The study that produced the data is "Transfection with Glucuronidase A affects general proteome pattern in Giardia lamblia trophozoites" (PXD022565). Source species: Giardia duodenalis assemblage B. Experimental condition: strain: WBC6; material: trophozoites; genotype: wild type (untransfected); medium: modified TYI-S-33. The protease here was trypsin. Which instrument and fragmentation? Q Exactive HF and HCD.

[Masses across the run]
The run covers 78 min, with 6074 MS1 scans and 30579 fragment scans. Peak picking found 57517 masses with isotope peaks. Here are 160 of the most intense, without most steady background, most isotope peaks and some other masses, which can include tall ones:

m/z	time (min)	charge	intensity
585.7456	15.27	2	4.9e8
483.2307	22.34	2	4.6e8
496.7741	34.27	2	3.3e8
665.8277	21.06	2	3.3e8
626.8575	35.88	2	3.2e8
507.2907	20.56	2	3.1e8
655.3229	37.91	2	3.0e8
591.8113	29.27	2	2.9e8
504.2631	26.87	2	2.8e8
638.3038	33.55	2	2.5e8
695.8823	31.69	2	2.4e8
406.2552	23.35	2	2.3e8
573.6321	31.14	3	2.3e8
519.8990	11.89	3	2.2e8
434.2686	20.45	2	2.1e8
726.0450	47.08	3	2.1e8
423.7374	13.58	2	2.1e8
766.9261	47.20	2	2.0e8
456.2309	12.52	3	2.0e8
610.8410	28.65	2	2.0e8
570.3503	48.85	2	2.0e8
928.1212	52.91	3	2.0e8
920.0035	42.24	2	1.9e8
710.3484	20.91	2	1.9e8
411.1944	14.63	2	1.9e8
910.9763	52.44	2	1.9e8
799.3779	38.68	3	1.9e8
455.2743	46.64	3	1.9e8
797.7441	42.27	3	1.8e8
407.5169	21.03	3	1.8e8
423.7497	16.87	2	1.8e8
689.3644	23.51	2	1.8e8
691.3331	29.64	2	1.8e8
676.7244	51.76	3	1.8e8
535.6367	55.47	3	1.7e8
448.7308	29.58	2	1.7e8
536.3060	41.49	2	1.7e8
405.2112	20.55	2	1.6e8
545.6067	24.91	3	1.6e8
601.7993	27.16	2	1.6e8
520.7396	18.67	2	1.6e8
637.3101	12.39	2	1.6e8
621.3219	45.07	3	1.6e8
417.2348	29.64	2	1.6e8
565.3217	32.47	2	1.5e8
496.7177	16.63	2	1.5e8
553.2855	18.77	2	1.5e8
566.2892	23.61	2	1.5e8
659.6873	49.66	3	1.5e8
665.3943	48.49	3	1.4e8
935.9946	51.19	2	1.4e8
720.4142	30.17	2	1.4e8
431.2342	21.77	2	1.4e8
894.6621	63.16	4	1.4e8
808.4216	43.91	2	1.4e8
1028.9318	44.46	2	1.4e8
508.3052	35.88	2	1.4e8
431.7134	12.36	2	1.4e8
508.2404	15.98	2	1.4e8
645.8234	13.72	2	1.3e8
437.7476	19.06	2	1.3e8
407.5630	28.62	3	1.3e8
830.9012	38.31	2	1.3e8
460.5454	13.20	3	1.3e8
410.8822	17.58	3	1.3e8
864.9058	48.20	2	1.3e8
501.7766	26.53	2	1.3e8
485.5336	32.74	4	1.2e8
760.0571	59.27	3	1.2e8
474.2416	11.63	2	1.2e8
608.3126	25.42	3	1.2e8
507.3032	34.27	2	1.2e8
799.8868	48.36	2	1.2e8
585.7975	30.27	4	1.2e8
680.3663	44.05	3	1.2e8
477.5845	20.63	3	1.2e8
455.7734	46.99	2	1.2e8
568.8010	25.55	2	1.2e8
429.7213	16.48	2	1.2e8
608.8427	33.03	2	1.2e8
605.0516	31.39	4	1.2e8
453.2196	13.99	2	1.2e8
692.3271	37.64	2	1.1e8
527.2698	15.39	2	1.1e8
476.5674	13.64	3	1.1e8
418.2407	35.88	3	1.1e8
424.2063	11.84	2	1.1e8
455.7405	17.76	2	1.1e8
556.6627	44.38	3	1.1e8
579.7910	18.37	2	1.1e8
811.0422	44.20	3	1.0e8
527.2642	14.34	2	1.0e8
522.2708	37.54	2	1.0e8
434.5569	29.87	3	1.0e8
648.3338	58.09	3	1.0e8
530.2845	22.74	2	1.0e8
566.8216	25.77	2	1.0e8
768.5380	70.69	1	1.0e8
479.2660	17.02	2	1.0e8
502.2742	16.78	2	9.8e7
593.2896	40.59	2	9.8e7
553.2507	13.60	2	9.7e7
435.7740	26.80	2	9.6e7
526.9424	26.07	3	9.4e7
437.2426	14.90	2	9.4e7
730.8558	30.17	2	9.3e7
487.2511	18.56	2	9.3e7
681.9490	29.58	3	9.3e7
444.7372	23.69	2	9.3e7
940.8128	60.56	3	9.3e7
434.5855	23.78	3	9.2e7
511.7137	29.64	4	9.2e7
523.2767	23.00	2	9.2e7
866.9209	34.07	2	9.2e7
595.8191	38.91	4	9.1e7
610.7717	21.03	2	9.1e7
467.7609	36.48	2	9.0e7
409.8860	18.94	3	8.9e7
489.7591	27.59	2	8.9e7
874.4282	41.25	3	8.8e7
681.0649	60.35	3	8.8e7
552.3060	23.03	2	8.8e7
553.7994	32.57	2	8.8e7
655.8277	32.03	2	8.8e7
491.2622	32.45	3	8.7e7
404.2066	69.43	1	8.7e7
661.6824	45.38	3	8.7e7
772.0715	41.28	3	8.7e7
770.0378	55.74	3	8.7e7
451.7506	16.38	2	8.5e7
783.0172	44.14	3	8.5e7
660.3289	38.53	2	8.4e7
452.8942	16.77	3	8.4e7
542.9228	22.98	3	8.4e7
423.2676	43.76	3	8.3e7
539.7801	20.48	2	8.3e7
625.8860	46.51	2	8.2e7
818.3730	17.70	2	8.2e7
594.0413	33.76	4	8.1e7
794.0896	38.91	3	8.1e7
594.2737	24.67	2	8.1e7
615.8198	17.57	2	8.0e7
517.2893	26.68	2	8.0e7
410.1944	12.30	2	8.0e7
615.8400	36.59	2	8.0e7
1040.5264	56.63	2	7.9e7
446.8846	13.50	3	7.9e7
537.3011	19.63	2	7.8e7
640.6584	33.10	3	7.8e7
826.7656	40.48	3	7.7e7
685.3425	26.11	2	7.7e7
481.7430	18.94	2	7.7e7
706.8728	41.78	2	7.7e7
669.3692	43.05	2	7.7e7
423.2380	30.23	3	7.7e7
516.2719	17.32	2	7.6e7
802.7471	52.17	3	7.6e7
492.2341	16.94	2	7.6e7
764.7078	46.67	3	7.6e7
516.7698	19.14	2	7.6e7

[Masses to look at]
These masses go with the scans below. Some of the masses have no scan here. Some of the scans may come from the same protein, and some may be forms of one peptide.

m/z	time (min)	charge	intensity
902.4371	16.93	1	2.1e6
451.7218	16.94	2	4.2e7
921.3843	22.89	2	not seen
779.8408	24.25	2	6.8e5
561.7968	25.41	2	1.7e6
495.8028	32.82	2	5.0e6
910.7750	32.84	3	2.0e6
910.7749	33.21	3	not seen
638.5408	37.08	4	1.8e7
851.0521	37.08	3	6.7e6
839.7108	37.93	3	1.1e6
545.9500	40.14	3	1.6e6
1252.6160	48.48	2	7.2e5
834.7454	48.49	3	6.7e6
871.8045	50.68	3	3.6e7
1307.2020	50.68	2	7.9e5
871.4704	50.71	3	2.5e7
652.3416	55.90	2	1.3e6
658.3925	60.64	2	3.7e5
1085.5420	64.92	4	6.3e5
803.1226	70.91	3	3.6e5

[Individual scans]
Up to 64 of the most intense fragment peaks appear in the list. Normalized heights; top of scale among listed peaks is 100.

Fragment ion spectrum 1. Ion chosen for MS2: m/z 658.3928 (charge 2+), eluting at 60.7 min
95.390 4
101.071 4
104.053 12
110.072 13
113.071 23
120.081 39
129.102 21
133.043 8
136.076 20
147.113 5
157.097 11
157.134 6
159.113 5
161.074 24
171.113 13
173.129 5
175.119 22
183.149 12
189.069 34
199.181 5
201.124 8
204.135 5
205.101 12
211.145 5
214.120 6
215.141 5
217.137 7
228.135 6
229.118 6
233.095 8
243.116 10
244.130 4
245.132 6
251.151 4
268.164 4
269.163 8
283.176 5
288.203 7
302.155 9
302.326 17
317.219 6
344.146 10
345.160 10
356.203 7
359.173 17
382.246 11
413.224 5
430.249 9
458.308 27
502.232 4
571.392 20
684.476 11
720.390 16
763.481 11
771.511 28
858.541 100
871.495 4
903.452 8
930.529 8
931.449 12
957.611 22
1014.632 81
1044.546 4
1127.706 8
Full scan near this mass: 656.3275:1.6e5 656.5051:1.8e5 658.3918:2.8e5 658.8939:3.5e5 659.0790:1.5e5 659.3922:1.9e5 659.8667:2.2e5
Fragment annotation:
y1	175.119
y2	288.203
y4	458.308
y5	571.392
y6	684.476
y7	771.511
y8	858.541
y9	957.611
y10	1014.632
y11	1127.706
b2	189.069
b3	302.155
b4	359.173
a2	161.074
internal GV-CO	129.102
internal GV	157.097
internal IG	171.113
internal SL-CO	173.129
internal SL	201.124
internal MI-CO	217.137
internal GVS	244.130
internal MI	245.132
immonium M	104.053
Rank 1: GMIGVSSLIGLLR
Conf.: secure

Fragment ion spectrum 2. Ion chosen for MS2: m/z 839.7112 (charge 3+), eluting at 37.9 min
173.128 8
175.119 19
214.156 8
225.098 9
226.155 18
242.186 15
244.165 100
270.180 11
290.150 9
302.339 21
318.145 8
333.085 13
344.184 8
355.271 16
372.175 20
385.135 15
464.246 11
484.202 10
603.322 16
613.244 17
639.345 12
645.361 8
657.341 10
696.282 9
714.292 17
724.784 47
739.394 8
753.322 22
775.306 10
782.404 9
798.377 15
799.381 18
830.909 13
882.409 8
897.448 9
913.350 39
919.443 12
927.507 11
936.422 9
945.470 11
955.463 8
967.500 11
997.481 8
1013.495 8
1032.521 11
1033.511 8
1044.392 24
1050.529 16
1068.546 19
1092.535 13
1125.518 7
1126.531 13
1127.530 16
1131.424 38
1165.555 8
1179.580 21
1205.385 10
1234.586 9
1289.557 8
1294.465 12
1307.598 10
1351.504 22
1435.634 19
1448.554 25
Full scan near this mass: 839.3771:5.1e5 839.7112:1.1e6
Fragment annotation:
y2	244.165
y4	464.246
y6	753.322
y7	913.350
y8	1044.392
y9	1131.424
y11	1351.504
y12	1448.554
y12++	724.784
y13++	775.306
b2	242.186
b3	355.271
b7	739.394
b9	967.500
b10	1068.546
b16++	882.409
y2-H2O	226.155
b10-H2O	1050.529
internal PGY	318.145
internal PGDD	385.135
internal PGDDV	484.202
internal PGDDVE	613.244
Rank 1: LKLPGDDVETPGYSMC[Carbamidomethyl]C[Carbamidomethyl]EGYPK at M+1
Conf.: secure

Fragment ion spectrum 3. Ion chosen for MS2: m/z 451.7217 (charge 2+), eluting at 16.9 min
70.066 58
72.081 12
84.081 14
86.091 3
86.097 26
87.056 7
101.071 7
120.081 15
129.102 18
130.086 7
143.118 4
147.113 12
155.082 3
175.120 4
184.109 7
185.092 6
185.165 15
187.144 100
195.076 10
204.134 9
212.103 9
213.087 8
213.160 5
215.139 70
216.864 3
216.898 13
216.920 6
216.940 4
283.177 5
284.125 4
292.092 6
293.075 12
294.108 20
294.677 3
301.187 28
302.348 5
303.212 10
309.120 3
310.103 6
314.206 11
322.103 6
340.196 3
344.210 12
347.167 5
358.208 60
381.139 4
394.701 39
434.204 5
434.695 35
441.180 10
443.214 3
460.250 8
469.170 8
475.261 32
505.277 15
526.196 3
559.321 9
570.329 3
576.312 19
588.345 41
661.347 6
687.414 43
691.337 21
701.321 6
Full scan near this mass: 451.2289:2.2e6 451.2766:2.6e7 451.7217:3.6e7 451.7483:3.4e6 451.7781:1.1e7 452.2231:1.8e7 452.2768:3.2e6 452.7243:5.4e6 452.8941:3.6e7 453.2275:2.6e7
Fragment annotation:
y1	147.113
y2	204.134
y3	301.187
y4	358.208
y5	505.277
y6	576.312
y7	691.337
y8++	394.701
b2	212.103
y1-H2O	129.102
y1-NH3	130.086
y3-H2O	283.177
y4-H2O	340.196
b2-NH3	195.076
b3-H2O	309.120
b3-NH3	310.103
b4-NH3	381.139
a1	87.056
a2	184.109
internal PDA	284.125
immonium P	70.066
immonium K-NH3	84.081
immonium F	120.081
Rank 1: NPDAFGPGK
Conf.: secure

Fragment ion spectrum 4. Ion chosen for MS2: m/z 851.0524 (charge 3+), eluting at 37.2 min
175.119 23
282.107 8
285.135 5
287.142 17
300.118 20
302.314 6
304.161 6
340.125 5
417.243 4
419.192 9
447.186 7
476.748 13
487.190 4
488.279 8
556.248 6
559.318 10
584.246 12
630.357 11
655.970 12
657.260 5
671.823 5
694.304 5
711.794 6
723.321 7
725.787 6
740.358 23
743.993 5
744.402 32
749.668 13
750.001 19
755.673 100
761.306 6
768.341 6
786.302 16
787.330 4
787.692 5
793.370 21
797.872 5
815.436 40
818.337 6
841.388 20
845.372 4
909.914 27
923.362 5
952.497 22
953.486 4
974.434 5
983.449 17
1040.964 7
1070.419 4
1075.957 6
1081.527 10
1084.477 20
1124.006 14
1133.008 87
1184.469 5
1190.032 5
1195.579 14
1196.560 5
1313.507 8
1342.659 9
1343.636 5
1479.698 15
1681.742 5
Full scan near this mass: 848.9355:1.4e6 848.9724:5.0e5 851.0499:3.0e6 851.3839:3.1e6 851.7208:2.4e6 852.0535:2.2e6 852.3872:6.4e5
Fragment annotation:
y1	175.119
y2	304.161
y3	417.243
y4	488.279
y5	559.318
y6	630.357
y7	744.402
y8	815.436
y9	952.497
y9++	476.748
y10	1081.527
y11	1195.579
y12	1342.659
y12++	671.823
y13	1479.698
y13++	740.358
y14++	797.872
y15	1681.742
y15++	841.388
y16++	909.914
y17++	983.449
y18++	1040.964
y19++	1084.477
y19+++	723.321
y20++	1133.008
y20+++	755.673
y21+++	793.370
b2	287.142
y17-H2O++	974.434
y19-NH3++	1075.957
y20-H2O++	1124.006
p-NH3+++	845.372
internal PSD-H2O	282.107
internal FH	285.135
internal PSD	300.118
internal HSD	340.125
internal PSDF	447.186
internal SDFH	487.190
internal PSDFH	584.246
Rank 1: [Acetyl]-MLPSDFHSDHFNEHANAAAIER
Conf.: secure

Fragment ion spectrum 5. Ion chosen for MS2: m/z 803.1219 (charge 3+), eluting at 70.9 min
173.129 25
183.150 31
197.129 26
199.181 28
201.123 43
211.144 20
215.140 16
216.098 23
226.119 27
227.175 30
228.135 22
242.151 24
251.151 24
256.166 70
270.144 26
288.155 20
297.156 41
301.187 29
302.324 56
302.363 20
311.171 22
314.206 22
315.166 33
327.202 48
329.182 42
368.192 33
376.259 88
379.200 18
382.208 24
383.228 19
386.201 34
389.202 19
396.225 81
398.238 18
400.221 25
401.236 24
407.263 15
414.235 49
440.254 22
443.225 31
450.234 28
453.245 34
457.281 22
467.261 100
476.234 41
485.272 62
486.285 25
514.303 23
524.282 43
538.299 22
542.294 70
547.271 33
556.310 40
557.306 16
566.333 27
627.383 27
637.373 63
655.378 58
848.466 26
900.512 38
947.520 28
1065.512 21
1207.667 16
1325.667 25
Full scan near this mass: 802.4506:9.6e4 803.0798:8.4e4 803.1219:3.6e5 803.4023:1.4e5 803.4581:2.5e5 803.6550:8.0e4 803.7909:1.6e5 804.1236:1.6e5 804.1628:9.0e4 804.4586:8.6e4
Fragment annotation:
y9	1065.512
y11	1325.667
y16++	947.520
b2	201.123
b3	288.155
b4	401.236
y4-NH3	486.285
b3-H2O	270.144
b4-H2O	383.228
a2	173.129
Rank 1: ISSLLILLTQLFDIC[Carbamidomethyl]SSIDKK
Conf.: favoured

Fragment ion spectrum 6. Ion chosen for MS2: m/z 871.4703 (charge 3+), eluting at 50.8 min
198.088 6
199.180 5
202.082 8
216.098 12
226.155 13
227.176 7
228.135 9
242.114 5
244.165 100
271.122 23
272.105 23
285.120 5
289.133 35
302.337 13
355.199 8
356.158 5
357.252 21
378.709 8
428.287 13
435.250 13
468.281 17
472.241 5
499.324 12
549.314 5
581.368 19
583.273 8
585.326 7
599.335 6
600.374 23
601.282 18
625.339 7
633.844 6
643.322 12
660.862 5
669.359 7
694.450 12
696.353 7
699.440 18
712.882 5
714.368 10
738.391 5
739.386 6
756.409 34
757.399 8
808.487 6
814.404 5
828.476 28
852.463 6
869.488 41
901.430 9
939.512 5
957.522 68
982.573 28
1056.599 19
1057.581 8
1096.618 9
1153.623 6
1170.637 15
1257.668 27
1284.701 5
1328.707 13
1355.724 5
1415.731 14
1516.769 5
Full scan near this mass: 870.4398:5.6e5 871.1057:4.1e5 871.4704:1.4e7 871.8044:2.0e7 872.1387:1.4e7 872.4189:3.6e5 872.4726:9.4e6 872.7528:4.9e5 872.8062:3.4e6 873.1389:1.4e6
Fragment annotation:
y2	244.165
y3	357.252
y4	428.287
y5	499.324
y6	600.374
y7	699.440
y8	828.476
y9	957.522
y10	1056.599
y11	1170.637
y12	1257.668
y13	1328.707
y14	1415.731
y15	1516.769
b2	289.133
b6	643.322
b7	756.409
b7++	378.709
b8	869.488
b8++	435.250
b9	982.573
b10	1096.618
b11++	599.335
b12	1284.701
b13	1355.724
y2-H2O	226.155
y9-H2O	939.512
y11-NH3	1153.623
b2-H2O	271.122
b2-NH3	272.105
b7-H2O	738.391
b7-NH3	739.386
b8-NH3	852.463
b12-H2O++	633.844
b13-H2O++	669.359
b14-H2O++	712.882
internal NT-H2O	198.088
internal LL-CO	199.180
internal SN	202.082
internal NT	216.098
internal LL	227.176
internal LN	228.135
internal PGS	242.114
internal PGSL	355.199
internal PGSLL	468.281
internal PGSLLL	581.368
Rank 1: C[Carbamidomethyl]KPGSLLLLNTSASNVEEVTAAIPK
Conf.: secure

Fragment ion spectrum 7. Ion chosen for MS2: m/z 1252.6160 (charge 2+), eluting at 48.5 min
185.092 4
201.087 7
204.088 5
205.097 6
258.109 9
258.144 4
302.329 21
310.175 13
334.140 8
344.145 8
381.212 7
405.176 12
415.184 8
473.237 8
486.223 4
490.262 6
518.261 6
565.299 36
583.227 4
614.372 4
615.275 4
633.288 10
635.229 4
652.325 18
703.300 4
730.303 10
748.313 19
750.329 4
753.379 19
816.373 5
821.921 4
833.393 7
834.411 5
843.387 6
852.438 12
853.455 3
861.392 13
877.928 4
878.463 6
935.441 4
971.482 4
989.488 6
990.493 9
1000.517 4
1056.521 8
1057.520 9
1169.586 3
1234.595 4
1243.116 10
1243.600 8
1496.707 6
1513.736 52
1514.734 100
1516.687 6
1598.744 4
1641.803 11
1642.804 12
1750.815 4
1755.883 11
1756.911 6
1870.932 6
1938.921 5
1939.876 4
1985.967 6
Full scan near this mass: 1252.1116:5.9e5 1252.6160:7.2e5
Fragment annotation:
y2	310.175
y3	381.212
y5	565.299
y6	652.325
y7	753.379
y8	852.438
y10	1056.521
y14	1513.736
y15	1641.803
b2	205.097
b3	334.140
b4	405.176
b5	518.261
b6	633.288
b7	748.313
b8	861.392
b9	989.488
y14-NH3	1496.707
b6-H2O	615.275
b7-H2O	730.303
b8-H2O	843.387
b9-H2O	971.482
a5	490.262
p-NH3++	1243.116
internal PS	185.092
internal EA	201.087
internal GEA	258.109
internal LDD	344.145
internal ALDD	415.184
b9 M+1	990.493
y10 M+1	1057.520
y14 M+1	1514.734
y15 M+1	1642.804
Rank 1: FGEALDDLKPSC[Carbamidomethyl]LGFVTSPSAYK at M+2
Conf.: secure

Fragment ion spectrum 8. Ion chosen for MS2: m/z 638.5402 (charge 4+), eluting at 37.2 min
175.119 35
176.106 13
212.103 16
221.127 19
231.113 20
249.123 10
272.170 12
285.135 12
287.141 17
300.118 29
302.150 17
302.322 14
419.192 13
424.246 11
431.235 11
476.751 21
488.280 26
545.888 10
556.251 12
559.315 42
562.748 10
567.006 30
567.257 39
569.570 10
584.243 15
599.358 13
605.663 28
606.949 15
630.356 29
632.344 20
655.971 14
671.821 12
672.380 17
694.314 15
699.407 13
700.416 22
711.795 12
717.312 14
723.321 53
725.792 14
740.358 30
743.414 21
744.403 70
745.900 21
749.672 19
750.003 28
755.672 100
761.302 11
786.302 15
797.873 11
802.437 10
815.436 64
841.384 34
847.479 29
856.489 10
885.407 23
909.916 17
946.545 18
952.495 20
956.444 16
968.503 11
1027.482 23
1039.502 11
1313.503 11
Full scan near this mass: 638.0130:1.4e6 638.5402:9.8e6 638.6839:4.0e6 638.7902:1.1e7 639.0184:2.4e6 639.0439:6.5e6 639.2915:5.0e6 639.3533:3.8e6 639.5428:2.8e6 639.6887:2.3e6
Same neutral mass as scan 4, in a different charge state and at about the same time. Recurring here: that scan's y9++, y12++, y13++, y14++, y15++, y16++, y19+++ and y20+++.
Fragment annotation:
y1	175.119
y4	488.280
y5	559.315
y6	630.356
y7	744.403
y8	815.436
y9	952.495
y9++	476.751
y12++	671.821
y13++	740.358
y14++	797.873
y15++	841.384
y16++	909.916
y16+++	606.949
y17+++	655.971
y18+++	694.314
y19+++	723.321
y20+++	755.672
y20++++	567.006
b2	287.141
b20+++	750.003
internal FH	285.135
internal PSD	300.118
internal PSDFH	584.243
y20++++ M+1	567.257
Rank 1: [Acetyl]-MLPSDFHSDHFNEHANAAAIER
Conf.: secure

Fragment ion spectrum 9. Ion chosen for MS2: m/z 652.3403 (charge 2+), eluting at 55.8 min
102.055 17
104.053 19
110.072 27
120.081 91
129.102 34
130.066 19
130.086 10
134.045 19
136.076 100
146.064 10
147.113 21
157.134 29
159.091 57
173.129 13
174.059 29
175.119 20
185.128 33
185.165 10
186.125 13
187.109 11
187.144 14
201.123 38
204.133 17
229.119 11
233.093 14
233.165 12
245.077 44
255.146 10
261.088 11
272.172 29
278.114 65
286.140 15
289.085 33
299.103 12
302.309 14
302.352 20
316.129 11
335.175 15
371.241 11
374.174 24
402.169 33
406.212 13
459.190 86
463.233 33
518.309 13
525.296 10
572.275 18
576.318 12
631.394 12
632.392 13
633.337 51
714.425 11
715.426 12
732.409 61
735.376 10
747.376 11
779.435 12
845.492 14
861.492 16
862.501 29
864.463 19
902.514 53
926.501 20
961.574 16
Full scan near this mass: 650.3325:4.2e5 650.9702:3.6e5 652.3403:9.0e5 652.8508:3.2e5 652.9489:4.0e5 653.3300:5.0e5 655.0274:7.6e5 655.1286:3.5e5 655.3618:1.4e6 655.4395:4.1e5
Fragment annotation:
y1	147.113
y2	204.133
y3	335.175
y4	406.212
y5	463.233
y6	576.318
y7	633.337
y8	732.409
y9	845.492
y10	902.514
b1	174.059
b2	289.085
b3	402.169
b4	459.190
b5	572.275
y1-H2O	129.102
y1-NH3	130.086
y2-H2O	186.125
y2-NH3	187.109
a1	146.064
a2	261.088
a3	374.174
internal DIG	286.140
immonium M	104.053
Rank 1: [Acetyl]-MDIGIVGLGAMGK
Conf.: secure

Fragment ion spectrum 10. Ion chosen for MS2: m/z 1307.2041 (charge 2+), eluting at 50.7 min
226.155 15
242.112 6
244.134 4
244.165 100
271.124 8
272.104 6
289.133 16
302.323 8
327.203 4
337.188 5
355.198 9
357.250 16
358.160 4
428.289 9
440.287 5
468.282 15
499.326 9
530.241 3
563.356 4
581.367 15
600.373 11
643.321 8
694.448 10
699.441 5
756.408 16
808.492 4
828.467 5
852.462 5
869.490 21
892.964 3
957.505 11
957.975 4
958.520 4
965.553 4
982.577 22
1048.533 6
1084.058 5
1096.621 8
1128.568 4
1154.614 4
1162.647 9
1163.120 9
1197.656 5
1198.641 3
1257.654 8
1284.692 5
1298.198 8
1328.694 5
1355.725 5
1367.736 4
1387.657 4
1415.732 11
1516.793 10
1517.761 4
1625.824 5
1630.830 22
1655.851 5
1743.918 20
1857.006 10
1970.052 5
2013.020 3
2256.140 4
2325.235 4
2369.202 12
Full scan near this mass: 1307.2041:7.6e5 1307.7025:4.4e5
Fragment annotation:
y2	244.165
y3	357.250
y4	428.289
y5	499.326
y6	600.373
y7	699.441
y8	828.467
y12	1257.654
y13	1328.694
y14	1415.732
y15	1516.793
y16	1630.830
y17	1743.918
y18	1857.006
y19	1970.052
y23++	1162.647
b2	289.133
b5	530.241
b6	643.321
b7	756.408
b8	869.490
b9	982.577
b10	1096.621
b11	1197.656
b12	1284.692
b13	1355.725
b16	1655.851
b17++	892.964
b18++	957.505
b19	2013.020
b22	2256.140
b22++	1128.568
b23	2369.202
y2-H2O	226.155
b2-H2O	271.124
b2-NH3	272.104
b8-NH3	852.462
b9-NH3	965.553
b20-H2O++	1048.533
b21-H2O++	1084.058
p-NH3++	1298.198
internal PGS	242.112
internal PGSL	355.198
internal VEE	358.160
internal PGSLL	468.282
internal PGSLLL	581.367
Rank 1: C[Carbamidomethyl]KPGSLLLLNTSASNVEEVTAAIPK at M+1
Conf.: secure

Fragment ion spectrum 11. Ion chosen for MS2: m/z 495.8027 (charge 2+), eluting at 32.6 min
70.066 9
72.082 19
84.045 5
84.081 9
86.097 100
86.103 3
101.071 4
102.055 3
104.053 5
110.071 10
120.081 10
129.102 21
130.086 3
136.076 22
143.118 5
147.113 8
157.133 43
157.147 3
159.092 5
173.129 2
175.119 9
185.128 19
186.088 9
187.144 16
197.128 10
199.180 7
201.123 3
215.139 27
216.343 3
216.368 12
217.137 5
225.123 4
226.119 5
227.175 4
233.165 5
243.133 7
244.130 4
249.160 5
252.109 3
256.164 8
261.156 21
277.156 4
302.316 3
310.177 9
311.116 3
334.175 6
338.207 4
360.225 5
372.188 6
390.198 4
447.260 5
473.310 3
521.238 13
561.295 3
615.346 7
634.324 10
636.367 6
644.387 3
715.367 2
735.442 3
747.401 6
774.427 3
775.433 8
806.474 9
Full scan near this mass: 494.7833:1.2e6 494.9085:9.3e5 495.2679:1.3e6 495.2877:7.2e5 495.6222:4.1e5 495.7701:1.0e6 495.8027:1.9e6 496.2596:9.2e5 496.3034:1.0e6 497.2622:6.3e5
Fragment annotation:
y1	147.113
y2	261.156
y3	360.225
y4	473.310
y5	636.367
y6	735.442
y7	806.474
b2	185.128
b3	256.164
y1-H2O	129.102
y1-NH3	130.086
y2-NH3	244.130
y5-NH3++	310.177
a2	157.133
internal YL-CO	249.160
internal YL	277.156
internal AVY	334.175
internal IAVY	447.260
immonium V	72.082
immonium K-NH3	84.081
immonium L/I	86.097
immonium Y	136.076
Rank 1: AIAVYLVNK
Conf.: secure

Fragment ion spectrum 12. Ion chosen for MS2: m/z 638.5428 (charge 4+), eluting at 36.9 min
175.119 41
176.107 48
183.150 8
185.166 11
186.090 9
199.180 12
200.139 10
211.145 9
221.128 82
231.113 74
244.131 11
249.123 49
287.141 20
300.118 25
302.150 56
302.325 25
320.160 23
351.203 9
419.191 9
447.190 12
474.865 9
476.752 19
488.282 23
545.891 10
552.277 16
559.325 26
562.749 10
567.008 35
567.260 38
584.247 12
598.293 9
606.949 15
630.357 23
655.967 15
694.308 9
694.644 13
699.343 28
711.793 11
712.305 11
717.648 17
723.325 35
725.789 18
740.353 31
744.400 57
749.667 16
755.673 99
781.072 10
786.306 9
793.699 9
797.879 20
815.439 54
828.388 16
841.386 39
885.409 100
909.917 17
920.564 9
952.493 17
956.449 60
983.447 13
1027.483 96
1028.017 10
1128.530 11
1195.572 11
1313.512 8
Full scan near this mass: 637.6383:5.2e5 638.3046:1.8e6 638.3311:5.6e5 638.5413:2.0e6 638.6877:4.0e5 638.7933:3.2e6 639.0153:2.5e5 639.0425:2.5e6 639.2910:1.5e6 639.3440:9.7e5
Same neutral mass as scan 4, at another charge and at about the same time. Shared peaks include scan 4's y11, y13++, y14++, y15++, y16++, y17++, y19+++ and y20+++.
Fragment annotation:
y1	175.119
y4	488.282
y5	559.325
y6	630.357
y7	744.400
y8	815.439
y9	952.493
y9++	476.752
y11	1195.572
y11++	598.293
y13++	740.353
y14++	797.879
y15++	841.386
y16++	909.917
y16+++	606.949
y17++	983.447
y17+++	655.967
y18+++	694.308
y19+++	723.325
y20+++	755.673
y20++++	567.008
b2	287.141
b19+++	712.305
internal PSD	300.118
internal PSDF	447.190
internal PSDFH	584.247
y20++++ M+1	567.260
y18+++ M+1	694.644
Rank 1: [Acetyl]-MLPSDFHSDHFNEHANAAAIER
Conf.: secure
Likely co-fragmented peptide: FTAAGEFSNGFK (2+), giving b2 249.123, b3 320.160, y3 351.203, y5 552.277, y6 699.343, y7 828.388, y8 885.409, y9 956.449, y10 1027.483, y11 1128.530

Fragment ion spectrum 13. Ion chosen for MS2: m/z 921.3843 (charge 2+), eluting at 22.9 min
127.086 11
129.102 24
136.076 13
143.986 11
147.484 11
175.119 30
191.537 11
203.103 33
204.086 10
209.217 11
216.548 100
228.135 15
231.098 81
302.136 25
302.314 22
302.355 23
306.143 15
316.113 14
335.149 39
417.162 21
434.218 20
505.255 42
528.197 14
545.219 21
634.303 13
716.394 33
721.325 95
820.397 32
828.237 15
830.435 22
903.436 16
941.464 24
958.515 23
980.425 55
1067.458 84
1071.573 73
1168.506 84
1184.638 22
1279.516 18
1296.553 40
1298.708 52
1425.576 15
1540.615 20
Fragment annotation:
y1	175.119
y2	335.149
y3	434.218
y4	505.255
y5	634.303
y6	721.325
y7	820.397
y8	980.425
y9	1067.458
y10	1168.506
y11	1296.553
y13	1540.615
b2	231.098
b3	302.136
b4	417.162
b5-H2O	528.197
a2	203.103
internal EAD	316.113
Rank 1: TEADEQTSC[Carbamidomethyl]VSEAVC[Carbamidomethyl]R
Conf.: secure
Likely co-fragmented peptide: AGDSDVNIIQNPNETKK (2+), giving b6 545.219, y6 716.394, y7 830.435, y9 1071.573, y11 1298.708

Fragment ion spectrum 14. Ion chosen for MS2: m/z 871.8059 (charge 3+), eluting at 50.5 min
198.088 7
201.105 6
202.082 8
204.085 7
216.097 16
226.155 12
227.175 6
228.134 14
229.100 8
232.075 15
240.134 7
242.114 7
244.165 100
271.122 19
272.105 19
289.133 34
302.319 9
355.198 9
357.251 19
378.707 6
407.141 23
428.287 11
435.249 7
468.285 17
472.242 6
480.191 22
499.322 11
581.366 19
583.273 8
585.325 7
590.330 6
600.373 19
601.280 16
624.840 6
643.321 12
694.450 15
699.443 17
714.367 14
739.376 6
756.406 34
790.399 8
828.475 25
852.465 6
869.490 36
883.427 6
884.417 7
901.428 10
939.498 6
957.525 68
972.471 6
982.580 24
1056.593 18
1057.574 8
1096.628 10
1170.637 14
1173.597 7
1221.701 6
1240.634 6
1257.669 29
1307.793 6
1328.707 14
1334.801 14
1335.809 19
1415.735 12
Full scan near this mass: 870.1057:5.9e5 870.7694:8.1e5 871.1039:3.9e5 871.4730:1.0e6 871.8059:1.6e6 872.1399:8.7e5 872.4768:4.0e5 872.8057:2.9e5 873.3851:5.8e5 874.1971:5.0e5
Fragment annotation:
y2	244.165
y3	357.251
y4	428.287
y5	499.322
y6	600.373
y7	699.443
y8	828.475
y9	957.525
y10	1056.593
y11	1170.637
y12	1257.669
y13	1328.707
y14	1415.735
b2	289.133
b6	643.321
b7	756.406
b7++	378.707
b8	869.490
b8++	435.249
b9	982.580
b10	1096.628
y2-H2O	226.155
y12-NH3	1240.634
b2-H2O	271.122
b2-NH3	272.105
b7-NH3	739.376
b8-NH3	852.465
b11-H2O++	590.330
internal NT-H2O	198.088
internal SN	202.082
internal NT	216.097
internal LL	227.175
internal LN	228.134
internal PGS	242.114
internal PGSL	355.198
internal PGSLL	468.285
internal PGSLLL	581.366
Rank 1: C[Carbamidomethyl]KPGSLLLLNTSASNVEEVTAAIPK at M+1
Conf.: secure

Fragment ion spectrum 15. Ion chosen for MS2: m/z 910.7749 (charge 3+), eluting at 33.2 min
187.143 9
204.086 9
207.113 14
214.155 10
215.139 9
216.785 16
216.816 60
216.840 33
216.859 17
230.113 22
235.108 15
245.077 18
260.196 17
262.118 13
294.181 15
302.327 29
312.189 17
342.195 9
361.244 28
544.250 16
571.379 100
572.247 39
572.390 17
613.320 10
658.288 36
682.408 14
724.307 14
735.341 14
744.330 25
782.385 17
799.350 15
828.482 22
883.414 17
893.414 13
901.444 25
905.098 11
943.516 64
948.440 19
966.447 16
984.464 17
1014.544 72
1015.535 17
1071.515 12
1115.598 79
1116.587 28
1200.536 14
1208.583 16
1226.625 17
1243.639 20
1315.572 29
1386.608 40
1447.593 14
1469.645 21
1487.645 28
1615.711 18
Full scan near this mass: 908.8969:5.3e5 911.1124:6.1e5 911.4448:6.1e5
Fragment annotation:
y2	260.196
y3	361.244
y5	571.379
y7	828.482
y8	943.516
y9	1014.544
y10	1115.598
y11	1243.639
b2	235.108
b5	572.247
b7	782.385
b8	883.414
b9	984.464
b10	1071.515
b11	1200.536
b12	1315.572
b12++	658.288
b13	1386.608
b14	1487.645
b14++	744.330
b15	1615.711
y6-NH3	682.408
y11-NH3	1226.625
y11-H2O++	613.320
y18-NH3++	966.447
b14-H2O	1469.645
b14-H2O++	735.341
b15-H2O++	799.350
a2	207.113
a5	544.250
p-NH3+++	905.098
internal LT-CO	187.143
internal LT	215.139
internal TQ	230.113
internal ED	245.077
internal PLT-H2O	294.181
internal PLT	312.189
Rank 1: YAAEHPLTTSEDATQTADEQPLTIK
Conf.: secure

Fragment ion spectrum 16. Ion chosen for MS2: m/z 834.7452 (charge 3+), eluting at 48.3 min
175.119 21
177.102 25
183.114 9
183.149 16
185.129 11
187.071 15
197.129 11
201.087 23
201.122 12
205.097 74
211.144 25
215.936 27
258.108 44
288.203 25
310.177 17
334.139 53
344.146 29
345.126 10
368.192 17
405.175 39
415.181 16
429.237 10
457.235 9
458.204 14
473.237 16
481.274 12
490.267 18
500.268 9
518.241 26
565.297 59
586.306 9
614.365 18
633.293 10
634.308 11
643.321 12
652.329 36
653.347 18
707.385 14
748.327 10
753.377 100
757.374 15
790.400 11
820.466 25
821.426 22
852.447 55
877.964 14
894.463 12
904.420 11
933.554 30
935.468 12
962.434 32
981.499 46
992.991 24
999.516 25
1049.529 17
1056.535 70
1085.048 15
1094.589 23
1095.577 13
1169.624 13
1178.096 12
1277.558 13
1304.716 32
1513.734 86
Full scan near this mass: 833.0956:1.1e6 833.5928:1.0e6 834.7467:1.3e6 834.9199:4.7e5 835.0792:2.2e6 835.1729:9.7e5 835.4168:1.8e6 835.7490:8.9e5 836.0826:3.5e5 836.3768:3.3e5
Fragment annotation:
y2	310.177
y5	565.297
y6	652.329
y7	753.377
y8	852.447
y9	999.516
y9++	500.268
y10	1056.535
y11	1169.624
y14	1513.734
y14++	757.374
y15++	821.426
y16++	877.964
y17++	935.468
y18++	992.991
y19++	1049.529
y20++	1085.048
y22++	1178.096
b2	205.097
b3	334.139
b4	405.175
b6	633.293
y7-H2O++	368.192
y9-H2O	981.499
a2	177.102
internal VT-H2O	183.114
internal AL	185.129
internal GE	187.071
internal EA	201.087
internal VT	201.122
internal GEA	258.108
internal LDD	344.146
internal PSC[Carbamidomethyl]	345.126
internal ALDD	415.181
internal PSC[Carbamidomethyl]L	458.204
Rank 1: FGEALDDLKPSC[Carbamidomethyl]LGFVTSPSAYK
Conf.: secure
Likely co-fragmented peptide: ATLHIGNILPVGNIPEGTYVC[Carbamidomethyl]NVEEKPMDR (4+), giving y1 175.119, y4 518.241, b7 707.385, b8 820.466, y7 904.420, b9 933.554, y10 1277.558

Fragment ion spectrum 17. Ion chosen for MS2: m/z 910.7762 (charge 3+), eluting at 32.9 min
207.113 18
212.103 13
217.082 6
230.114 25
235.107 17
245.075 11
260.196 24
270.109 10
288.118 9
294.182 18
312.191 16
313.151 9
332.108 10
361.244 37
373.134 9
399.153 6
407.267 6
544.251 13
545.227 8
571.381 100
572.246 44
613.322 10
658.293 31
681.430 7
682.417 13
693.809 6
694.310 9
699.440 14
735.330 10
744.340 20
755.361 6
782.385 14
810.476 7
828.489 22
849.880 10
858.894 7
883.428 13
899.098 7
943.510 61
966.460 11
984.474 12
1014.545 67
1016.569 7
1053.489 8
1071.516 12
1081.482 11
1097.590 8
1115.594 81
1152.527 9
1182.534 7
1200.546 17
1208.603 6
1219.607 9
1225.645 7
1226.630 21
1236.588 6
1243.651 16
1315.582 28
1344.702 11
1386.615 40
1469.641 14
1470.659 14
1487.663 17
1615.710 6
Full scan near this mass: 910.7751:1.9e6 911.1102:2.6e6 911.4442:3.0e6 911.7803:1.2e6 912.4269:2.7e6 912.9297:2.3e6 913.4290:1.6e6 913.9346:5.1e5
Same precursor as scan 15 and at about the same time. Shared peaks include scan 15's y2, y3, y5, y7, y8, y9, y10 and y11.
Fragment annotation:
y2	260.196
y3	361.244
y5	571.381
y6	699.440
y7	828.489
y8	943.510
y9	1014.545
y10	1115.594
y11	1243.651
y12	1344.702
b2	235.107
b5	572.246
b7	782.385
b8	883.428
b9	984.474
b10	1071.516
b11	1200.546
b12	1315.582
b12++	658.293
b13	1386.615
b13++	693.809
b14	1487.663
b14++	744.340
b15	1615.710
b16++	858.894
y6-H2O	681.430
y6-NH3	682.417
y7-H2O	810.476
y10-H2O	1097.590
y11-H2O	1225.645
y11-NH3	1226.630
y11-H2O++	613.322
b9-H2O	966.460
b10-H2O	1053.489
b11-H2O	1182.534
b14-H2O	1469.641
b14-H2O++	735.330
b16-H2O++	849.880
a2	207.113
a5	544.251
internal TQ-H2O	212.103
internal SE	217.082
internal TQ	230.114
internal ED	245.075
internal DAT-H2O	270.109
internal DAT	288.118
internal PLT-H2O	294.182
internal PLT	312.191
internal SED	332.108
internal DEQ	373.134
b13++ M+1	694.310
Rank 1: YAAEHPLTTSEDATQTADEQPLTIK
Conf.: secure

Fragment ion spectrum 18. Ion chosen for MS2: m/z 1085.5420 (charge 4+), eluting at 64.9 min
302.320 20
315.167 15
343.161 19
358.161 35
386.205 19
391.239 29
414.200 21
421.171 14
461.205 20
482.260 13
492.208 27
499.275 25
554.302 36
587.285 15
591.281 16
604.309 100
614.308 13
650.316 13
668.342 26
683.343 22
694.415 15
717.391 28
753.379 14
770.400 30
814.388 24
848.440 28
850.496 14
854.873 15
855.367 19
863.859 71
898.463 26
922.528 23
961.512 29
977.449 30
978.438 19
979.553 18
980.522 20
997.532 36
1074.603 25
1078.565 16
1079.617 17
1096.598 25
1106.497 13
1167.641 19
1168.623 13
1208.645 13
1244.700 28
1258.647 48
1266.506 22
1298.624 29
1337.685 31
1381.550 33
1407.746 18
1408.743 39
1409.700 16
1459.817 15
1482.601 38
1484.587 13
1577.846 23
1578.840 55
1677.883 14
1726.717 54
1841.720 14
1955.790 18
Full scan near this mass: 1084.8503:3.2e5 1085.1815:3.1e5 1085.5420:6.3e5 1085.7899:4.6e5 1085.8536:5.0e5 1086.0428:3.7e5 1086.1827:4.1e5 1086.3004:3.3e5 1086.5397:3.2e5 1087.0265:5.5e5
Fragment annotation: none
Rank 1: unknown

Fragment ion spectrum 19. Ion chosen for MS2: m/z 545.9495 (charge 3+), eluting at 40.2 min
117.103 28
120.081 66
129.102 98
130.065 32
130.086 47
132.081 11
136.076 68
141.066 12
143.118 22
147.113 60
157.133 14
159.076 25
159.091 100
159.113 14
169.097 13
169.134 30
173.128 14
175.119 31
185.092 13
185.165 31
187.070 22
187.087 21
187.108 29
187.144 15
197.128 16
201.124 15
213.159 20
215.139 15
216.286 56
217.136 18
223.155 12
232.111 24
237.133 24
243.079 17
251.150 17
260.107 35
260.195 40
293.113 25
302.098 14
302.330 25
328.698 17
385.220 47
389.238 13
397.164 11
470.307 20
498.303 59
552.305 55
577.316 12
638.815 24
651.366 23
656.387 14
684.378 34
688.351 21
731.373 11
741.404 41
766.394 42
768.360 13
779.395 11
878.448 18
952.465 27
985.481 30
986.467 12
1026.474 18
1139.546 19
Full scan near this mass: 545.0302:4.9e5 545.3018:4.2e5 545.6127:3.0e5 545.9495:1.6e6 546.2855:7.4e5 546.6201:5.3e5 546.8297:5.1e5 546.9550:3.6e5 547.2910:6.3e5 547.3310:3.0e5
Fragment annotation:
y1	147.113
y2	260.195
y3	389.238
y4	552.305
y5	651.366
y6	766.394
y8	952.465
b3	385.220
b4	498.303
b5	684.378
b6	741.404
b8	985.481
y1-H2O	129.102
y1-NH3	130.086
a4	470.307
a5	656.387
internal GED	302.098
immonium Y	136.076
immonium W	159.091
Rank 1: IRDIWGEDVYEIK
Conf.: secure

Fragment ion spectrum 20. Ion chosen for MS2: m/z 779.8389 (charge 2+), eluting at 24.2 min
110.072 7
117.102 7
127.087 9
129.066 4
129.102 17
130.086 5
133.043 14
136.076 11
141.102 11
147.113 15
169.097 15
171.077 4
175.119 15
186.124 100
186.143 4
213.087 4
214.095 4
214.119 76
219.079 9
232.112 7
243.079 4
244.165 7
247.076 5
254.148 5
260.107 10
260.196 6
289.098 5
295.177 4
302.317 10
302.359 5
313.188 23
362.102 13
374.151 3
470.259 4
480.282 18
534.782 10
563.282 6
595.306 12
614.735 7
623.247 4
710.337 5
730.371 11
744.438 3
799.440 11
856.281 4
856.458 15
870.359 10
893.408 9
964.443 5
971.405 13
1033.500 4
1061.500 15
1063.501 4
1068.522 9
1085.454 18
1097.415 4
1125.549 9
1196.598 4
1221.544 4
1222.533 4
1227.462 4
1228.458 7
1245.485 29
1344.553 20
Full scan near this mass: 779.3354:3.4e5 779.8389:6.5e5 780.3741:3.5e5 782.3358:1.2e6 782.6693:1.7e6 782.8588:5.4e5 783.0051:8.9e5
Fragment annotation:
y1	147.113
y2	260.196
y4	480.282
y5	595.306
y6	710.337
y7	870.359
y8	971.405
y9	1085.454
y10	1245.485
y10++	623.247
y11	1344.553
b2	214.119
b3	313.188
y1-H2O	129.102
y1-NH3	130.086
y10-H2O	1227.462
y10-NH3	1228.458
y10-NH3++	614.735
b3-H2O	295.177
a2	186.124
internal VC[Carbamidomethyl]-CO	232.112
internal VC[Carbamidomethyl]	260.107
internal VC[Carbamidomethyl]N	374.151
immonium C(cam)	133.043
immonium Y	136.076
Rank 1: NVVC[Carbamidomethyl]NTC[Carbamidomethyl]DDGYIK at M+1
Conf.: secure

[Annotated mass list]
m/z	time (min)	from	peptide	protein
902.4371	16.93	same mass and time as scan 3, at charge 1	NPDAFGPGK	-
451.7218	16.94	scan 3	NPDAFGPGK	-
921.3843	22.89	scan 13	TEADEQTSC[Carbamidomethyl]VSEAVC[Carbamidomethyl]R	-
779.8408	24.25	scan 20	NVVC[Carbamidomethyl]NTC[Carbamidomethyl]DDGYIK at M+1	-
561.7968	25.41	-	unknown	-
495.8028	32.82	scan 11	AIAVYLVNK	-
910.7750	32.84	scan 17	YAAEHPLTTSEDATQTADEQPLTIK	-
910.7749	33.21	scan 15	YAAEHPLTTSEDATQTADEQPLTIK	-
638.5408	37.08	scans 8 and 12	[Acetyl]-MLPSDFHSDHFNEHANAAAIER	-
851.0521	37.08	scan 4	[Acetyl]-MLPSDFHSDHFNEHANAAAIER	-
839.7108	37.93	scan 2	LKLPGDDVETPGYSMC[Carbamidomethyl]C[Carbamidomethyl]EGYPK at M+1	-
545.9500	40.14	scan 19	IRDIWGEDVYEIK	-
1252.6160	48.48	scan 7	FGEALDDLKPSC[Carbamidomethyl]LGFVTSPSAYK at M+2	-
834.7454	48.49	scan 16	FGEALDDLKPSC[Carbamidomethyl]LGFVTSPSAYK	-
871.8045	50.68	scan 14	C[Carbamidomethyl]KPGSLLLLNTSASNVEEVTAAIPK at M+1	-
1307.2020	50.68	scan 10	C[Carbamidomethyl]KPGSLLLLNTSASNVEEVTAAIPK at M+1	-
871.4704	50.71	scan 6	C[Carbamidomethyl]KPGSLLLLNTSASNVEEVTAAIPK	-
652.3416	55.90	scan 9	[Acetyl]-MDIGIVGLGAMGK	-
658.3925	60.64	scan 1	GMIGVSSLIGLLR	-
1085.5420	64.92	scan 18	unknown	-
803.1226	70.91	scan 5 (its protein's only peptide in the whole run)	ISSLLILLTQLFDIC[Carbamidomethyl]SSIDKK (uncertain)	Uncharacterized protein (A0A132NVT6), if the peptide is right (rests on one peptide)